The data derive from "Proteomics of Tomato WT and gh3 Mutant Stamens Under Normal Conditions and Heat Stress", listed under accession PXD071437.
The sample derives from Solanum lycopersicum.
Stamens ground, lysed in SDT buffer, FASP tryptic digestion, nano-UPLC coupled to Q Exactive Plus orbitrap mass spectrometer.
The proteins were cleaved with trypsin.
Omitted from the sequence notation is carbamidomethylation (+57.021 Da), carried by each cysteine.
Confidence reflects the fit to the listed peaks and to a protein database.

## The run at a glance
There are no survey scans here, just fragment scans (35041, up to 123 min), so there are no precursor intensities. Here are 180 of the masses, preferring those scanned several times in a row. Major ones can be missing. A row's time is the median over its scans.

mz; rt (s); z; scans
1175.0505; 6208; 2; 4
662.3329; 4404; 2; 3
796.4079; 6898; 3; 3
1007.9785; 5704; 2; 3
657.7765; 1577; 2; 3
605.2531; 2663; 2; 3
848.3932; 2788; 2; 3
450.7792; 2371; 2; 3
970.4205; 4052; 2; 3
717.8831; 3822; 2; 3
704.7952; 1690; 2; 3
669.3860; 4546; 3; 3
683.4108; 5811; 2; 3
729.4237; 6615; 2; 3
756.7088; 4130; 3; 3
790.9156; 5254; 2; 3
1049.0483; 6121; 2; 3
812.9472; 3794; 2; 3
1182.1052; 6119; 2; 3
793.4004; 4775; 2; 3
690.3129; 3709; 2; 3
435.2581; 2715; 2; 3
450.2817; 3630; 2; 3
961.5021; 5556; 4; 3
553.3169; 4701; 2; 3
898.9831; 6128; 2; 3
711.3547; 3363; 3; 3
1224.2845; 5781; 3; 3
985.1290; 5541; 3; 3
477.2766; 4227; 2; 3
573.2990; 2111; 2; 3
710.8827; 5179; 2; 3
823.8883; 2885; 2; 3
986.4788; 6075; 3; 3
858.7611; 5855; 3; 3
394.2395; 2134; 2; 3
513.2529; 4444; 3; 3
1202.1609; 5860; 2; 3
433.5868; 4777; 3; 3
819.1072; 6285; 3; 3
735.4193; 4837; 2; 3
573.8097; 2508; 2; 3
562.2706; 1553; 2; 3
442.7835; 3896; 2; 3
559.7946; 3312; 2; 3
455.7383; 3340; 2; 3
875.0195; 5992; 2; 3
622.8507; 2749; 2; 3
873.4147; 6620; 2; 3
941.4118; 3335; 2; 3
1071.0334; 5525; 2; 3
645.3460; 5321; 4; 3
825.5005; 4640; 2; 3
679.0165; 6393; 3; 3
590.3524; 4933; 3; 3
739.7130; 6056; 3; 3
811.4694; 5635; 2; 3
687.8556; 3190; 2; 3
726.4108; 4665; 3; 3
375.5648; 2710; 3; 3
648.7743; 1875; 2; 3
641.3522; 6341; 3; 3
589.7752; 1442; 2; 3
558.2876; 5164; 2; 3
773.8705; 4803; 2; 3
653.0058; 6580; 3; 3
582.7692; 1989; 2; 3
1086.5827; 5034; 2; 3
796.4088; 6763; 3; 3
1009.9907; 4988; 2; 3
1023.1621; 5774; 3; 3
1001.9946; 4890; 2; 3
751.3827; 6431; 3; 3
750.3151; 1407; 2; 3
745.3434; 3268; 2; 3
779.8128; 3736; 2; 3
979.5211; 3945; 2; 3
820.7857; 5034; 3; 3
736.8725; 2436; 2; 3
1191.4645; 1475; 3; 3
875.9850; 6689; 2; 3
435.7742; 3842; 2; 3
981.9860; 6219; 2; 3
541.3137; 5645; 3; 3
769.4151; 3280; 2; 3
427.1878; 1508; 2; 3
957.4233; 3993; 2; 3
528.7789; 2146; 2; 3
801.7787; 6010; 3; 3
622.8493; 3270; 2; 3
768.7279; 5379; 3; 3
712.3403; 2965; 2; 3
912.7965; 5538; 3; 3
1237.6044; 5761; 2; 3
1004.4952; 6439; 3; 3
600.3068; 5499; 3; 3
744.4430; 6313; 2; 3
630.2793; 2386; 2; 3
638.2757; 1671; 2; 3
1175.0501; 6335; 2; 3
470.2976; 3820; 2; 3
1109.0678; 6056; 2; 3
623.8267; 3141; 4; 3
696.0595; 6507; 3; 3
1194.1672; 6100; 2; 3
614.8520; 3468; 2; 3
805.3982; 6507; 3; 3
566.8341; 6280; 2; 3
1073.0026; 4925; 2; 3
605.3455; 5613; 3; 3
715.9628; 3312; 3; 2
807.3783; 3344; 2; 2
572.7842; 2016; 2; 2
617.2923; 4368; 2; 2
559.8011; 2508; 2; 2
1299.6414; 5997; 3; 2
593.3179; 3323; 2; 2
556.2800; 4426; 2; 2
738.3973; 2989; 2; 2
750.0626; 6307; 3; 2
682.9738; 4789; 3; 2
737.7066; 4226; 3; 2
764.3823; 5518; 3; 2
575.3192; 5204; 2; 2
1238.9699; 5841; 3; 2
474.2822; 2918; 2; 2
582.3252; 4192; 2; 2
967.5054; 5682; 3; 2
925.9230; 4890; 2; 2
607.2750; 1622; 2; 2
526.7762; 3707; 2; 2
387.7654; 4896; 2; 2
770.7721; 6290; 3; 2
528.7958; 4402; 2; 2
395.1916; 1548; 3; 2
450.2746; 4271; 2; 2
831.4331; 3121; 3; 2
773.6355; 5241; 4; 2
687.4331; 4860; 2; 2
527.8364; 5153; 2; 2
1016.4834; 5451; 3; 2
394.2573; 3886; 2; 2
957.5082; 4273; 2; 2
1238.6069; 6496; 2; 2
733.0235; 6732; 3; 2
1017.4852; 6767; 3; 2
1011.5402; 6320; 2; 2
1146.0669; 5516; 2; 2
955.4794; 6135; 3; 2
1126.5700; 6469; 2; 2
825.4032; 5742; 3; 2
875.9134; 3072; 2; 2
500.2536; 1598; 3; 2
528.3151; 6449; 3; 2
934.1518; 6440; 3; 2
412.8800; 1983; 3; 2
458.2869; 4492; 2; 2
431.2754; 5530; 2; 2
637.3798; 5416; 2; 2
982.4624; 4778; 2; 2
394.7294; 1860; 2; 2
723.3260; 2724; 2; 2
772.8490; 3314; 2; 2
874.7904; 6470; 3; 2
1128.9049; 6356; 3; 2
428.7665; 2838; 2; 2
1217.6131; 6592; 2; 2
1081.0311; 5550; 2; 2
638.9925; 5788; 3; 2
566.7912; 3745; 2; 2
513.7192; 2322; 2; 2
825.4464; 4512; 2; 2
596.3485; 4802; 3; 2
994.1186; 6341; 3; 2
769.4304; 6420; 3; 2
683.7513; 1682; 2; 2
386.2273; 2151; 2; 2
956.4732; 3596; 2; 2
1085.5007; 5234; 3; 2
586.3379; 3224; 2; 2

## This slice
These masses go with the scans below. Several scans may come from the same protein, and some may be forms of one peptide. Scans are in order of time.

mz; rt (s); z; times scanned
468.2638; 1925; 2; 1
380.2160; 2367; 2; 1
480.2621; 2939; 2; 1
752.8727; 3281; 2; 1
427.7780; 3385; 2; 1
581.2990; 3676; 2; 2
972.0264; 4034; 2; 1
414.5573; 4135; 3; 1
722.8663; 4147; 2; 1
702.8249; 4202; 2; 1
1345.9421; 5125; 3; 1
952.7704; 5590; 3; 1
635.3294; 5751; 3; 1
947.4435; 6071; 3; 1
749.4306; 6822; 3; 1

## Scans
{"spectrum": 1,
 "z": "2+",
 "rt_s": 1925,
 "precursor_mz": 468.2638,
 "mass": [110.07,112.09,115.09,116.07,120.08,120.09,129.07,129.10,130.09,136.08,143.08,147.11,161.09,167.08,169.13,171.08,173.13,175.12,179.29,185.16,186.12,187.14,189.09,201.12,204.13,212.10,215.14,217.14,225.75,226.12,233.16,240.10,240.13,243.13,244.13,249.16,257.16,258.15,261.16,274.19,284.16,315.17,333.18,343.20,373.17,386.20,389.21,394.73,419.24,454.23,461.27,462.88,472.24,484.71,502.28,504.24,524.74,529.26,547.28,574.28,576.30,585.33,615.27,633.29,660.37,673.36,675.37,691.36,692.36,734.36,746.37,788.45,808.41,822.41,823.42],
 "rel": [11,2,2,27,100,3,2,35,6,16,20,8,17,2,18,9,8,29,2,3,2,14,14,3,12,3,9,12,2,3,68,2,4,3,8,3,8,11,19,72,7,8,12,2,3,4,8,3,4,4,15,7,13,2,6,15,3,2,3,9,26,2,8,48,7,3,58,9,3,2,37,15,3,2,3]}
Hits:
1. FLVDKEGK (confidence 99%)
Source protein: Glutathione peroxidase (Q7XZS6)
Peak identities: 120.08 immonium F, 129.10 y1-H2O, 130.09 y1-NH3, 147.11 y1, 186.12 y2-H2O, 204.13 y2, 233.16 a2, 261.16 b2, 315.17 y3-H2O, 333.18 y3, 343.20 internal VDK, 373.17 internal DKE, 386.20 b7-H2O(2+), 394.73 y7(2+), 461.27 y4, 472.24 internal VDKE, 576.30 y5, 675.37 y6, 788.45 y7
Another precursor seems to contribute: STIEDDVR, 2+, precursor 467.73. Ions: 175.12 y1, 189.09 b2, 274.19 y2, 389.21 y3, 504.24 y4, 633.29 y5, 746.37 y6

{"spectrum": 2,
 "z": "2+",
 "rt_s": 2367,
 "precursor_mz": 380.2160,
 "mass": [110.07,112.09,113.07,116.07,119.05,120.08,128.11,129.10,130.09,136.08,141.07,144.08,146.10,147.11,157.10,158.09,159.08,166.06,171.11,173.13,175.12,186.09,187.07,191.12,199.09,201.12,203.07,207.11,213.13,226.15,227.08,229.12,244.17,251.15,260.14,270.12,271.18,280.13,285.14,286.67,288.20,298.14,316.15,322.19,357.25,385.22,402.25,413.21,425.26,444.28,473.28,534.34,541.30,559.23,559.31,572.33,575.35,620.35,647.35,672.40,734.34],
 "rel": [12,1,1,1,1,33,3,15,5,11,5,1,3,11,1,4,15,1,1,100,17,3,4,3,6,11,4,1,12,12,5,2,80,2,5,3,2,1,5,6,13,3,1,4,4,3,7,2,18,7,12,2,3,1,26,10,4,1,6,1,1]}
Hits:
1. SLDSLPK (confidence 99%)
Source protein: Protein RETICULATA-RELATED 4, chloroplastic (LOC101245023, A0A3Q7IY58)
Peak identities: 129.10 y1-H2O, 130.09 y1-NH3, 147.11 y1, 173.13 a2, 201.12 b2, 203.07 internal DS, 226.15 y2-H2O, 229.12 internal LD, 244.17 y2, 298.14 b3-H2O, 316.15 b3, 357.25 y3, 444.28 y4, 541.30 y5-H2O, 559.31 y5, 672.40 y6

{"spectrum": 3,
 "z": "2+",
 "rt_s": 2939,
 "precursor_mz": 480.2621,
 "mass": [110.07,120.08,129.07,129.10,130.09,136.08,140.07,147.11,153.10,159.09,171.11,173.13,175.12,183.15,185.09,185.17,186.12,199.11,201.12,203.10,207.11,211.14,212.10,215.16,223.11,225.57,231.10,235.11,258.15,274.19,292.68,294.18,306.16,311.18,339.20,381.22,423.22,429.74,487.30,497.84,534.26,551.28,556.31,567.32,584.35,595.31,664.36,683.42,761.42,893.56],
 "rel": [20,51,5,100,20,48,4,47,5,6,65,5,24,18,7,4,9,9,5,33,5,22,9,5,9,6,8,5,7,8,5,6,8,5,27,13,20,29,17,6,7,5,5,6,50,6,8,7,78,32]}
Hits:
1. TPPLQFEK (confidence 99%)
Source protein: Glutathione peroxidase (Q7XZS6)
Peak identities: 120.08 immonium F, 129.10 y1-H2O, 130.09 y1-NH3, 147.11 y1, 171.11 a2, 199.11 b2, 258.15 y2-H2O, 339.20 internal PLQ, 381.22 y6(2+), 423.22 y3, 429.74 y7(2+), 534.26 y4-NH3, 551.28 y4, 664.36 y5, 761.42 y6
Another precursor seems to contribute: TEEGKPLVPNVVR, 3+, precursor 479.94. Ions: 175.12 y1, 231.10 b2, 274.19 y2, 487.30 y4, 584.35 y5, 683.42 y6, 893.56 y8

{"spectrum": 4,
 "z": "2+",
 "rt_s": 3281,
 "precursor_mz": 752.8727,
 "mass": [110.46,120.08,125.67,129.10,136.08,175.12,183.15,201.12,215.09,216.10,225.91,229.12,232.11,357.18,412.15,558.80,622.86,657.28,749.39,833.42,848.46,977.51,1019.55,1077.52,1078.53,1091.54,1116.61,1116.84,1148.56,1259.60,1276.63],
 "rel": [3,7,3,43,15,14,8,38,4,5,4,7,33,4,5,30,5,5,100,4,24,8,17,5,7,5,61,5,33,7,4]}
Hits:
1. DIQGNEVPLSNYR (confidence 99%)
Source protein: Glutathione peroxidase (Q7XZS6)
Peak identities: 136.08 immonium Y, 175.12 y1, 201.12 a2, 229.12 b2, 357.18 b3, 657.28 b6, 749.39 y6, 848.46 y7, 977.51 y8, 1091.54 y9, 1148.56 y10, 1259.60 y11-NH3, 1276.63 y11

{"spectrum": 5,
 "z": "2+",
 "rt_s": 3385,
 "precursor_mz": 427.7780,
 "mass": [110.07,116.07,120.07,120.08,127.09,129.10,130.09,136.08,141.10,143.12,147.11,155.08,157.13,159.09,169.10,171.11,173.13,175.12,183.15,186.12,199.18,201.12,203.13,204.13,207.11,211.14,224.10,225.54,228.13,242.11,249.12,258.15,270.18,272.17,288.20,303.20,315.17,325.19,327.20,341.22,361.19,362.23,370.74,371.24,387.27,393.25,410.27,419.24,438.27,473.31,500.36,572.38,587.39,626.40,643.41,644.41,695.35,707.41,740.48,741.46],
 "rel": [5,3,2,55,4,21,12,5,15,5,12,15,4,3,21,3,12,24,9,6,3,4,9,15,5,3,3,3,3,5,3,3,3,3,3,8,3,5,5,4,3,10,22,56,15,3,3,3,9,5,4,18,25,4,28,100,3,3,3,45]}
Hits:
1. IPGSIVLR (confidence 99%)
Source protein: Protein RETICULATA-RELATED 4, chloroplastic (LOC101245023, A0A3Q7IY58)
Peak identities: 127.09 internal PG-CO, 155.08 internal PG, 173.13 internal SI-CO, 175.12 y1, 183.15 a2, 201.12 internal SI, 211.14 b2, 224.10 internal PGS-H2O, 242.11 internal PGS, 258.15 internal GSI, 288.20 y2, 362.23 y7-H2O(2+), 371.24 y7(2+), 387.27 y3, 500.36 y4, 587.39 y5, 626.40 y6-H2O, 644.41 y6, 741.46 y7

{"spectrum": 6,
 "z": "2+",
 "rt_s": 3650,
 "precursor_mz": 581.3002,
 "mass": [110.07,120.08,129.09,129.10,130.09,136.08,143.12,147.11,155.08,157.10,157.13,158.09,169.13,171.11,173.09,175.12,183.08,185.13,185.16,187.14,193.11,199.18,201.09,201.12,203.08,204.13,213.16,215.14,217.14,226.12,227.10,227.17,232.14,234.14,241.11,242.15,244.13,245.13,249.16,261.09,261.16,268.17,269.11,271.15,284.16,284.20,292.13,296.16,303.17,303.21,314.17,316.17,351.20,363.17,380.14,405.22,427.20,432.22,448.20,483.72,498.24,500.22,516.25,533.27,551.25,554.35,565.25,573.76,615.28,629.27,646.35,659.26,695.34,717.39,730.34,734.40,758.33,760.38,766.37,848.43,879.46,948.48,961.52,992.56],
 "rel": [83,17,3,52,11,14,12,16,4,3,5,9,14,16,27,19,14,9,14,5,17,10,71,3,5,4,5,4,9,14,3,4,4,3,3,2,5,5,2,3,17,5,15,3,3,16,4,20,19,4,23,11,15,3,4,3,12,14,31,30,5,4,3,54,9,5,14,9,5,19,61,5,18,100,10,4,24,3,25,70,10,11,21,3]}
Hits:
1. EALMALTEAGR (confidence 99%)
Source protein: Protein RETICULATA-RELATED 4, chloroplastic (LOC101245023, A0A3Q7IY58)
Peak identities: 157.13 internal AL-CO, 158.09 y1-NH3, 173.09 a2, 175.12 y1, 183.08 b2-H2O, 185.13 internal AL, 187.14 internal LT-CO, 201.09 b2, 203.08 internal MA, 215.14 internal LT, 217.14 internal LM-CO, 232.14 y2, 245.13 internal LM, 296.16 b3-H2O, 303.17 y3, 314.17 b3, 316.17 internal ALM, 427.20 b4-H2O, 432.22 y4, 498.24 b5-H2O, 516.25 b5, 533.27 y5, 646.35 y6, 717.39 y7, 848.43 y8, 961.52 y9
Another precursor seems to contribute: VALIAGYGDVGK, 2+, precursor 581.83. Ions: 147.11 y1, 171.11 b2, 204.13 y2, 284.20 b3, 695.34 y7, 766.37 y8, 879.46 y9

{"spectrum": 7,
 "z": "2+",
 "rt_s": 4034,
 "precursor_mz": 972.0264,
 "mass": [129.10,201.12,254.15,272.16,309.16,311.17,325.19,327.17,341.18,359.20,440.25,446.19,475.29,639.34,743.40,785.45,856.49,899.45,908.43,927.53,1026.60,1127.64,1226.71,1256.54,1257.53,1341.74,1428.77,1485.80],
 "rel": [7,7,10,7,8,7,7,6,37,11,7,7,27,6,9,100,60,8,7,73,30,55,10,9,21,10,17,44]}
Hits: unknown

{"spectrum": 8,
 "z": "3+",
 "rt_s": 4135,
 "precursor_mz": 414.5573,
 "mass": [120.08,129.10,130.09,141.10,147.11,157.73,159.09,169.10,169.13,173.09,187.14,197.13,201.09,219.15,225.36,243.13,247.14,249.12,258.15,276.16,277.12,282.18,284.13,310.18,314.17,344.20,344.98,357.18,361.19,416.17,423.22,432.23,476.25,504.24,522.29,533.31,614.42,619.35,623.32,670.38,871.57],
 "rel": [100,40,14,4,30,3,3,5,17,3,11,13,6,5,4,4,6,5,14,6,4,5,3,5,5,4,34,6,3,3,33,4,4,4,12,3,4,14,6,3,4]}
Hits:
1. FKAEFPVFEK (confidence 99%)
Source protein: Glutathione peroxidase (Q7XZS6)
Peak identities: 120.08 immonium F, 129.10 y1-H2O, 130.09 y1-NH3, 147.11 y1, 169.13 internal PV-CO, 173.09 internal AE-CO, 197.13 internal PV, 201.09 internal AE, 219.15 internal VF-CO, 247.14 internal VF, 249.12 internal EF-CO, 258.15 y2-H2O, 276.16 y2, 277.12 internal EF, 310.18 y5(2+), 344.20 internal FPV, 423.22 y3, 476.25 b4, 522.29 y4, 619.35 y5, 623.32 b5

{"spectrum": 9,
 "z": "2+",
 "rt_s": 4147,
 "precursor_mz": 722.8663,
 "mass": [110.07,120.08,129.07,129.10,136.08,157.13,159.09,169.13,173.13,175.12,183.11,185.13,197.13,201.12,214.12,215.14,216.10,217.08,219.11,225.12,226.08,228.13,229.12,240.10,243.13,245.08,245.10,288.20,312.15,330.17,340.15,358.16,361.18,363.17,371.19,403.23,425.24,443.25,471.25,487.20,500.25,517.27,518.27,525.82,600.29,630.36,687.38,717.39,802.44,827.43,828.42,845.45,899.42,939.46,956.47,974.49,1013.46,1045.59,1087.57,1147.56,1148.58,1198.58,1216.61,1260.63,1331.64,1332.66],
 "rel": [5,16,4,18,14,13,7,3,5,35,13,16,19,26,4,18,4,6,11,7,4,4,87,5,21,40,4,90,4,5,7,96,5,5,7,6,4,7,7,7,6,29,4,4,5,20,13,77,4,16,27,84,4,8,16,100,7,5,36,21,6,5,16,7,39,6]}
Hits:
1. IDELEQSINDLR (confidence 99%)
Source protein: t-SNARE coiled-coil homology domain-containing protein (A0A3Q7F043)
Peak identities: 175.12 y1, 201.12 a2, 215.14 internal EL-CO, 216.10 internal QS, 217.08 internal DE-CO, 225.12 internal EL-H2O, 228.13 internal IN, 229.12 b2, 243.13 internal EL, 245.08 internal DE, 288.20 y2, 330.17 a3, 340.15 b3-H2O, 358.16 b3, 371.19 internal LEQ, 403.23 y3, 443.25 a4, 471.25 b4, 487.20 internal DELE, 500.25 y4-NH3, 517.27 y4, 600.29 b5, 630.36 y5, 717.39 y6, 827.43 y7-H2O, 828.42 y7-NH3, 845.45 y7, 956.47 y8-H2O, 974.49 y8, 1087.57 y9, 1216.61 y10, 1331.64 y11

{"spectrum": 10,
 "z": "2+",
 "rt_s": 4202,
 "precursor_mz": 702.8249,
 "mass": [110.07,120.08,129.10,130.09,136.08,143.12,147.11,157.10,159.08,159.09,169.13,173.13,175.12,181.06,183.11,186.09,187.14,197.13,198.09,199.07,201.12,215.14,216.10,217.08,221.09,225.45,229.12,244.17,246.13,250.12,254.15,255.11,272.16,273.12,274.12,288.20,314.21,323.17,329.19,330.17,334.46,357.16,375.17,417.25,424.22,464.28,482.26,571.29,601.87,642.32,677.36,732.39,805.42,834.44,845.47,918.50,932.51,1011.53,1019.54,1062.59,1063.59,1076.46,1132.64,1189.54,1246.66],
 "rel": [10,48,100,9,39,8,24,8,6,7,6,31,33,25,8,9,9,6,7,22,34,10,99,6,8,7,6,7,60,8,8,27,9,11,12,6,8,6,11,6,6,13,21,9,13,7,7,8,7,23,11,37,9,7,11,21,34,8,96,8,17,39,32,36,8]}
Hits:
1. SQLGFDDAFNYK (confidence 99%)
Source protein: Enoyl reductase (ER) domain-containing protein (LOC101246012, A0A3Q7IUP7)
Peak identities: 120.08 immonium F, 129.10 y1-H2O, 130.09 y1-NH3, 136.08 immonium Y, 147.11 y1, 198.09 b2-H2O, 199.07 b2-NH3, 216.10 b2, 424.22 y3, 571.29 y4, 642.32 y5, 1076.46 y9, 1189.54 y10

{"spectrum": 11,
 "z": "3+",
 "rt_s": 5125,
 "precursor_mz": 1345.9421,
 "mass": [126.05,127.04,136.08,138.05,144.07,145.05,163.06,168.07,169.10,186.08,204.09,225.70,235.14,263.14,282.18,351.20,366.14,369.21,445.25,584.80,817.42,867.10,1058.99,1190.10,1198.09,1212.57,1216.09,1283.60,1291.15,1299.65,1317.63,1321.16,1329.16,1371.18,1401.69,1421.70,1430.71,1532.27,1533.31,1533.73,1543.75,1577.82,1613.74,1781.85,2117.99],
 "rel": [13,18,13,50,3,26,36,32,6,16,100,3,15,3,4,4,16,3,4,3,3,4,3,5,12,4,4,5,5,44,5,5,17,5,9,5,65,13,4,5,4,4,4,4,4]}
Hits: no peptide assigned

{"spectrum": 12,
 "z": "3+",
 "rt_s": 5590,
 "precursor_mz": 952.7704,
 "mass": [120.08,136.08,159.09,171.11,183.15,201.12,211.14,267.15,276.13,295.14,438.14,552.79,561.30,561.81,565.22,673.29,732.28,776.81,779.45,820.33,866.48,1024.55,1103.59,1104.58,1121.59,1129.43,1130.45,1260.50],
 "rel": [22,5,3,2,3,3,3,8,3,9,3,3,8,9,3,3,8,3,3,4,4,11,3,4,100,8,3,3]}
Hits:
1. FFYNCPDNAFQM[Oxidation]ALPGTSYSLLQR (confidence 90%)
Source protein: Protein RETICULATA-RELATED 4, chloroplastic (LOC101245023, A0A3Q7IY58)
Peak identities: 120.08 immonium F, 136.08 immonium Y, 183.15 internal LP-CO, 201.12 internal SL, 211.14 internal LP, 267.15 a2, 276.13 internal FQ, 295.14 b2, 438.14 internal YNC, 552.79 y10-NH3(2+), 561.30 y10(2+), 561.81 y10(2+) 13C, 673.29 internal PDNAFQ, 732.28 b5, 779.45 y6, 866.48 y7, 1024.55 y9, 1103.59 y10-H2O, 1104.58 y10-NH3, 1121.59 y10, 1129.43 b9

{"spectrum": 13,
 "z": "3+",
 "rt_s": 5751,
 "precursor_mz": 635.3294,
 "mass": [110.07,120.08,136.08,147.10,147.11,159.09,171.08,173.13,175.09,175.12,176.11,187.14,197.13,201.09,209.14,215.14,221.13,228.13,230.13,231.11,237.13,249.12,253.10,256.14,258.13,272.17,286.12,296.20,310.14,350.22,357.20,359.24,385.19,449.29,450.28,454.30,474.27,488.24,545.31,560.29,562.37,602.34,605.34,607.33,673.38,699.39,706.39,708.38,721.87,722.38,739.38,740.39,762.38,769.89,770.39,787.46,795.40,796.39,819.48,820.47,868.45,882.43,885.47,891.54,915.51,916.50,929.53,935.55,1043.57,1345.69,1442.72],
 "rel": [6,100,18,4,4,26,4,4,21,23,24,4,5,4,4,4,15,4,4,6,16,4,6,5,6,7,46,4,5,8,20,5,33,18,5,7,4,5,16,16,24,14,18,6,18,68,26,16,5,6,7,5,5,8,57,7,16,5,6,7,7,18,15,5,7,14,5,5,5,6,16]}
Hits: not identified

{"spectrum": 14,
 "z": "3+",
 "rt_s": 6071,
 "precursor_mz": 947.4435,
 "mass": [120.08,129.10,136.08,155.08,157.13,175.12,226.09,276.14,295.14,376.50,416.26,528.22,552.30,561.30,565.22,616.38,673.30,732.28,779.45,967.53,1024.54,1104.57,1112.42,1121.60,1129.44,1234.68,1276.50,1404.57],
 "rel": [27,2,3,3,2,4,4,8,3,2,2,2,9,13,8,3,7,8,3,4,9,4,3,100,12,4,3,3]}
Compared with scan 12, the neutral mass is about 15.98 Da lighter. Recurring here: that scan's b2, b5, b9, y6, y9, y10 and y10(2+).
Hits:
1. FFYNCPDNAFQMALPGTSYSLLQR (confidence 99%)
Source protein: Protein RETICULATA-RELATED 4, chloroplastic (LOC101245023, A0A3Q7IY58)
Peak identities: 120.08 immonium F, 136.08 immonium Y, 155.08 internal PG, 175.12 y1, 276.14 internal FQ, 295.14 b2, 416.26 y3, 552.30 y10-H2O(2+), 561.30 y10(2+), 616.38 y5, 673.30 internal PDNAFQ, 732.28 b5, 779.45 y6, 967.53 y8, 1024.54 y9, 1104.57 y10-NH3, 1112.42 b9-NH3, 1121.60 y10, 1129.44 b9, 1234.68 y11, 1276.50 b10, 1404.57 b11

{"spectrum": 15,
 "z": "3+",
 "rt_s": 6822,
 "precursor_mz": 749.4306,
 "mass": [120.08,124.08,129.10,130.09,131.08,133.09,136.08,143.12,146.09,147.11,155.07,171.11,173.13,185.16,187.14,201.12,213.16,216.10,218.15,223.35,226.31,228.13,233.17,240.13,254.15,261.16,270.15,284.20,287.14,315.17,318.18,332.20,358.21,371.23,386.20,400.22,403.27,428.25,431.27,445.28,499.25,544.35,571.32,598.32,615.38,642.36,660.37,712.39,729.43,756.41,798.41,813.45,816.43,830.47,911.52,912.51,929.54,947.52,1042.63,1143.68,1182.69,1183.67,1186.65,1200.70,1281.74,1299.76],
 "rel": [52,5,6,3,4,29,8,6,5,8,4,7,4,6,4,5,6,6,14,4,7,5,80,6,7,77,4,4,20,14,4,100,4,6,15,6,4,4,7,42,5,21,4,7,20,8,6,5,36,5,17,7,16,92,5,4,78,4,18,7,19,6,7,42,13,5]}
Hits:
1. LFAVGTASSLVGTLVTNAVLNAK (confidence 99%)
Source protein: Protein RETICULATA-RELATED 4, chloroplastic (LOC101245023, A0A3Q7IY58)
Peak identities: 120.08 immonium F, 129.10 y1-H2O, 130.09 y1-NH3, 143.12 internal AV-CO, 147.11 y1, 171.11 internal AV, 185.16 internal LV-CO, 201.12 y2-NH3, 213.16 internal LV, 216.10 internal TN, 218.15 y2, 228.13 internal LN, 233.17 a2, 261.16 b2, 284.20 internal AVL, 287.14 internal TNA, 315.17 y3-NH3, 318.18 internal FAV, 332.20 b3, 371.23 internal LVGT, 386.20 internal VTNA, 403.27 a4, 428.25 y4-NH3, 431.27 b4, 445.28 y4, 544.35 y5, 571.32 b6-H2O, 615.38 y6, 642.36 b7-H2O, 660.37 b7, 729.43 y7, 813.45 y8-NH3, 816.43 b9-H2O, 830.47 y8, 911.52 y9-H2O, 912.51 y9-NH3, 929.54 y9, 947.52 b10, 1042.63 y10, 1143.68 y11, 1182.69 y12-H2O, 1183.67 y12-NH3, 1186.65 b13-H2O, 1200.70 y12, 1281.74 y13-H2O, 1299.76 y13

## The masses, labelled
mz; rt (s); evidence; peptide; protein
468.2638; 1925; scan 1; FLVDKEGK; Glutathione peroxidase (Q7XZS6)
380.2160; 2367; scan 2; SLDSLPK; Protein RETICULATA-RELATED 4, chloroplastic (A0A3Q7IY58)
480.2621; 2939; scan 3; TPPLQFEK; Glutathione peroxidase (Q7XZS6)
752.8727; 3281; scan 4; DIQGNEVPLSNYR; Glutathione peroxidase (Q7XZS6)
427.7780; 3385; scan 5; IPGSIVLR; Protein RETICULATA-RELATED 4, chloroplastic (A0A3Q7IY58)
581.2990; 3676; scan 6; EALMALTEAGR; Protein RETICULATA-RELATED 4, chloroplastic (A0A3Q7IY58)
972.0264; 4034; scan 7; unknown; -
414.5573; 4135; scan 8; FKAEFPVFEK; Glutathione peroxidase (Q7XZS6)
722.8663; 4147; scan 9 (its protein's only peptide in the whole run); IDELEQSINDLR; t-SNARE coiled-coil homology domain-containing protein (A0A3Q7F043) (rests on one peptide)
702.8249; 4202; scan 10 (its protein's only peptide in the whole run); SQLGFDDAFNYK; Enoyl reductase (ER) domain-containing protein (A0A3Q7IUP7) (rests on one peptide)
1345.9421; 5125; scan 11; unknown; -
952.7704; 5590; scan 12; FFYNCPDNAFQM[Oxidation]ALPGTSYSLLQR; Protein RETICULATA-RELATED 4, chloroplastic (A0A3Q7IY58)
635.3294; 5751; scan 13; unknown; -
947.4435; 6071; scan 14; FFYNCPDNAFQMALPGTSYSLLQR; Protein RETICULATA-RELATED 4, chloroplastic (A0A3Q7IY58)
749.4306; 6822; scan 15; LFAVGTASSLVGTLVTNAVLNAK; Protein RETICULATA-RELATED 4, chloroplastic (A0A3Q7IY58)

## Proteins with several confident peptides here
- Scans 1, 3, 4 and 8: 4 peptides of Glutathione peroxidase (Q7XZS6). These scans cover residues 16-28, 92-101, 135-142 and 151-158 of its 167 residues.
- Scans 2, 5, 6, 12, 14 and 15: 5 peptides of Protein RETICULATA-RELATED 4, chloroplastic (LOC101245023, A0A3Q7IY58). These scans cover residues 119-136, 147-154, 256-279 and 290-312 of its 413 residues.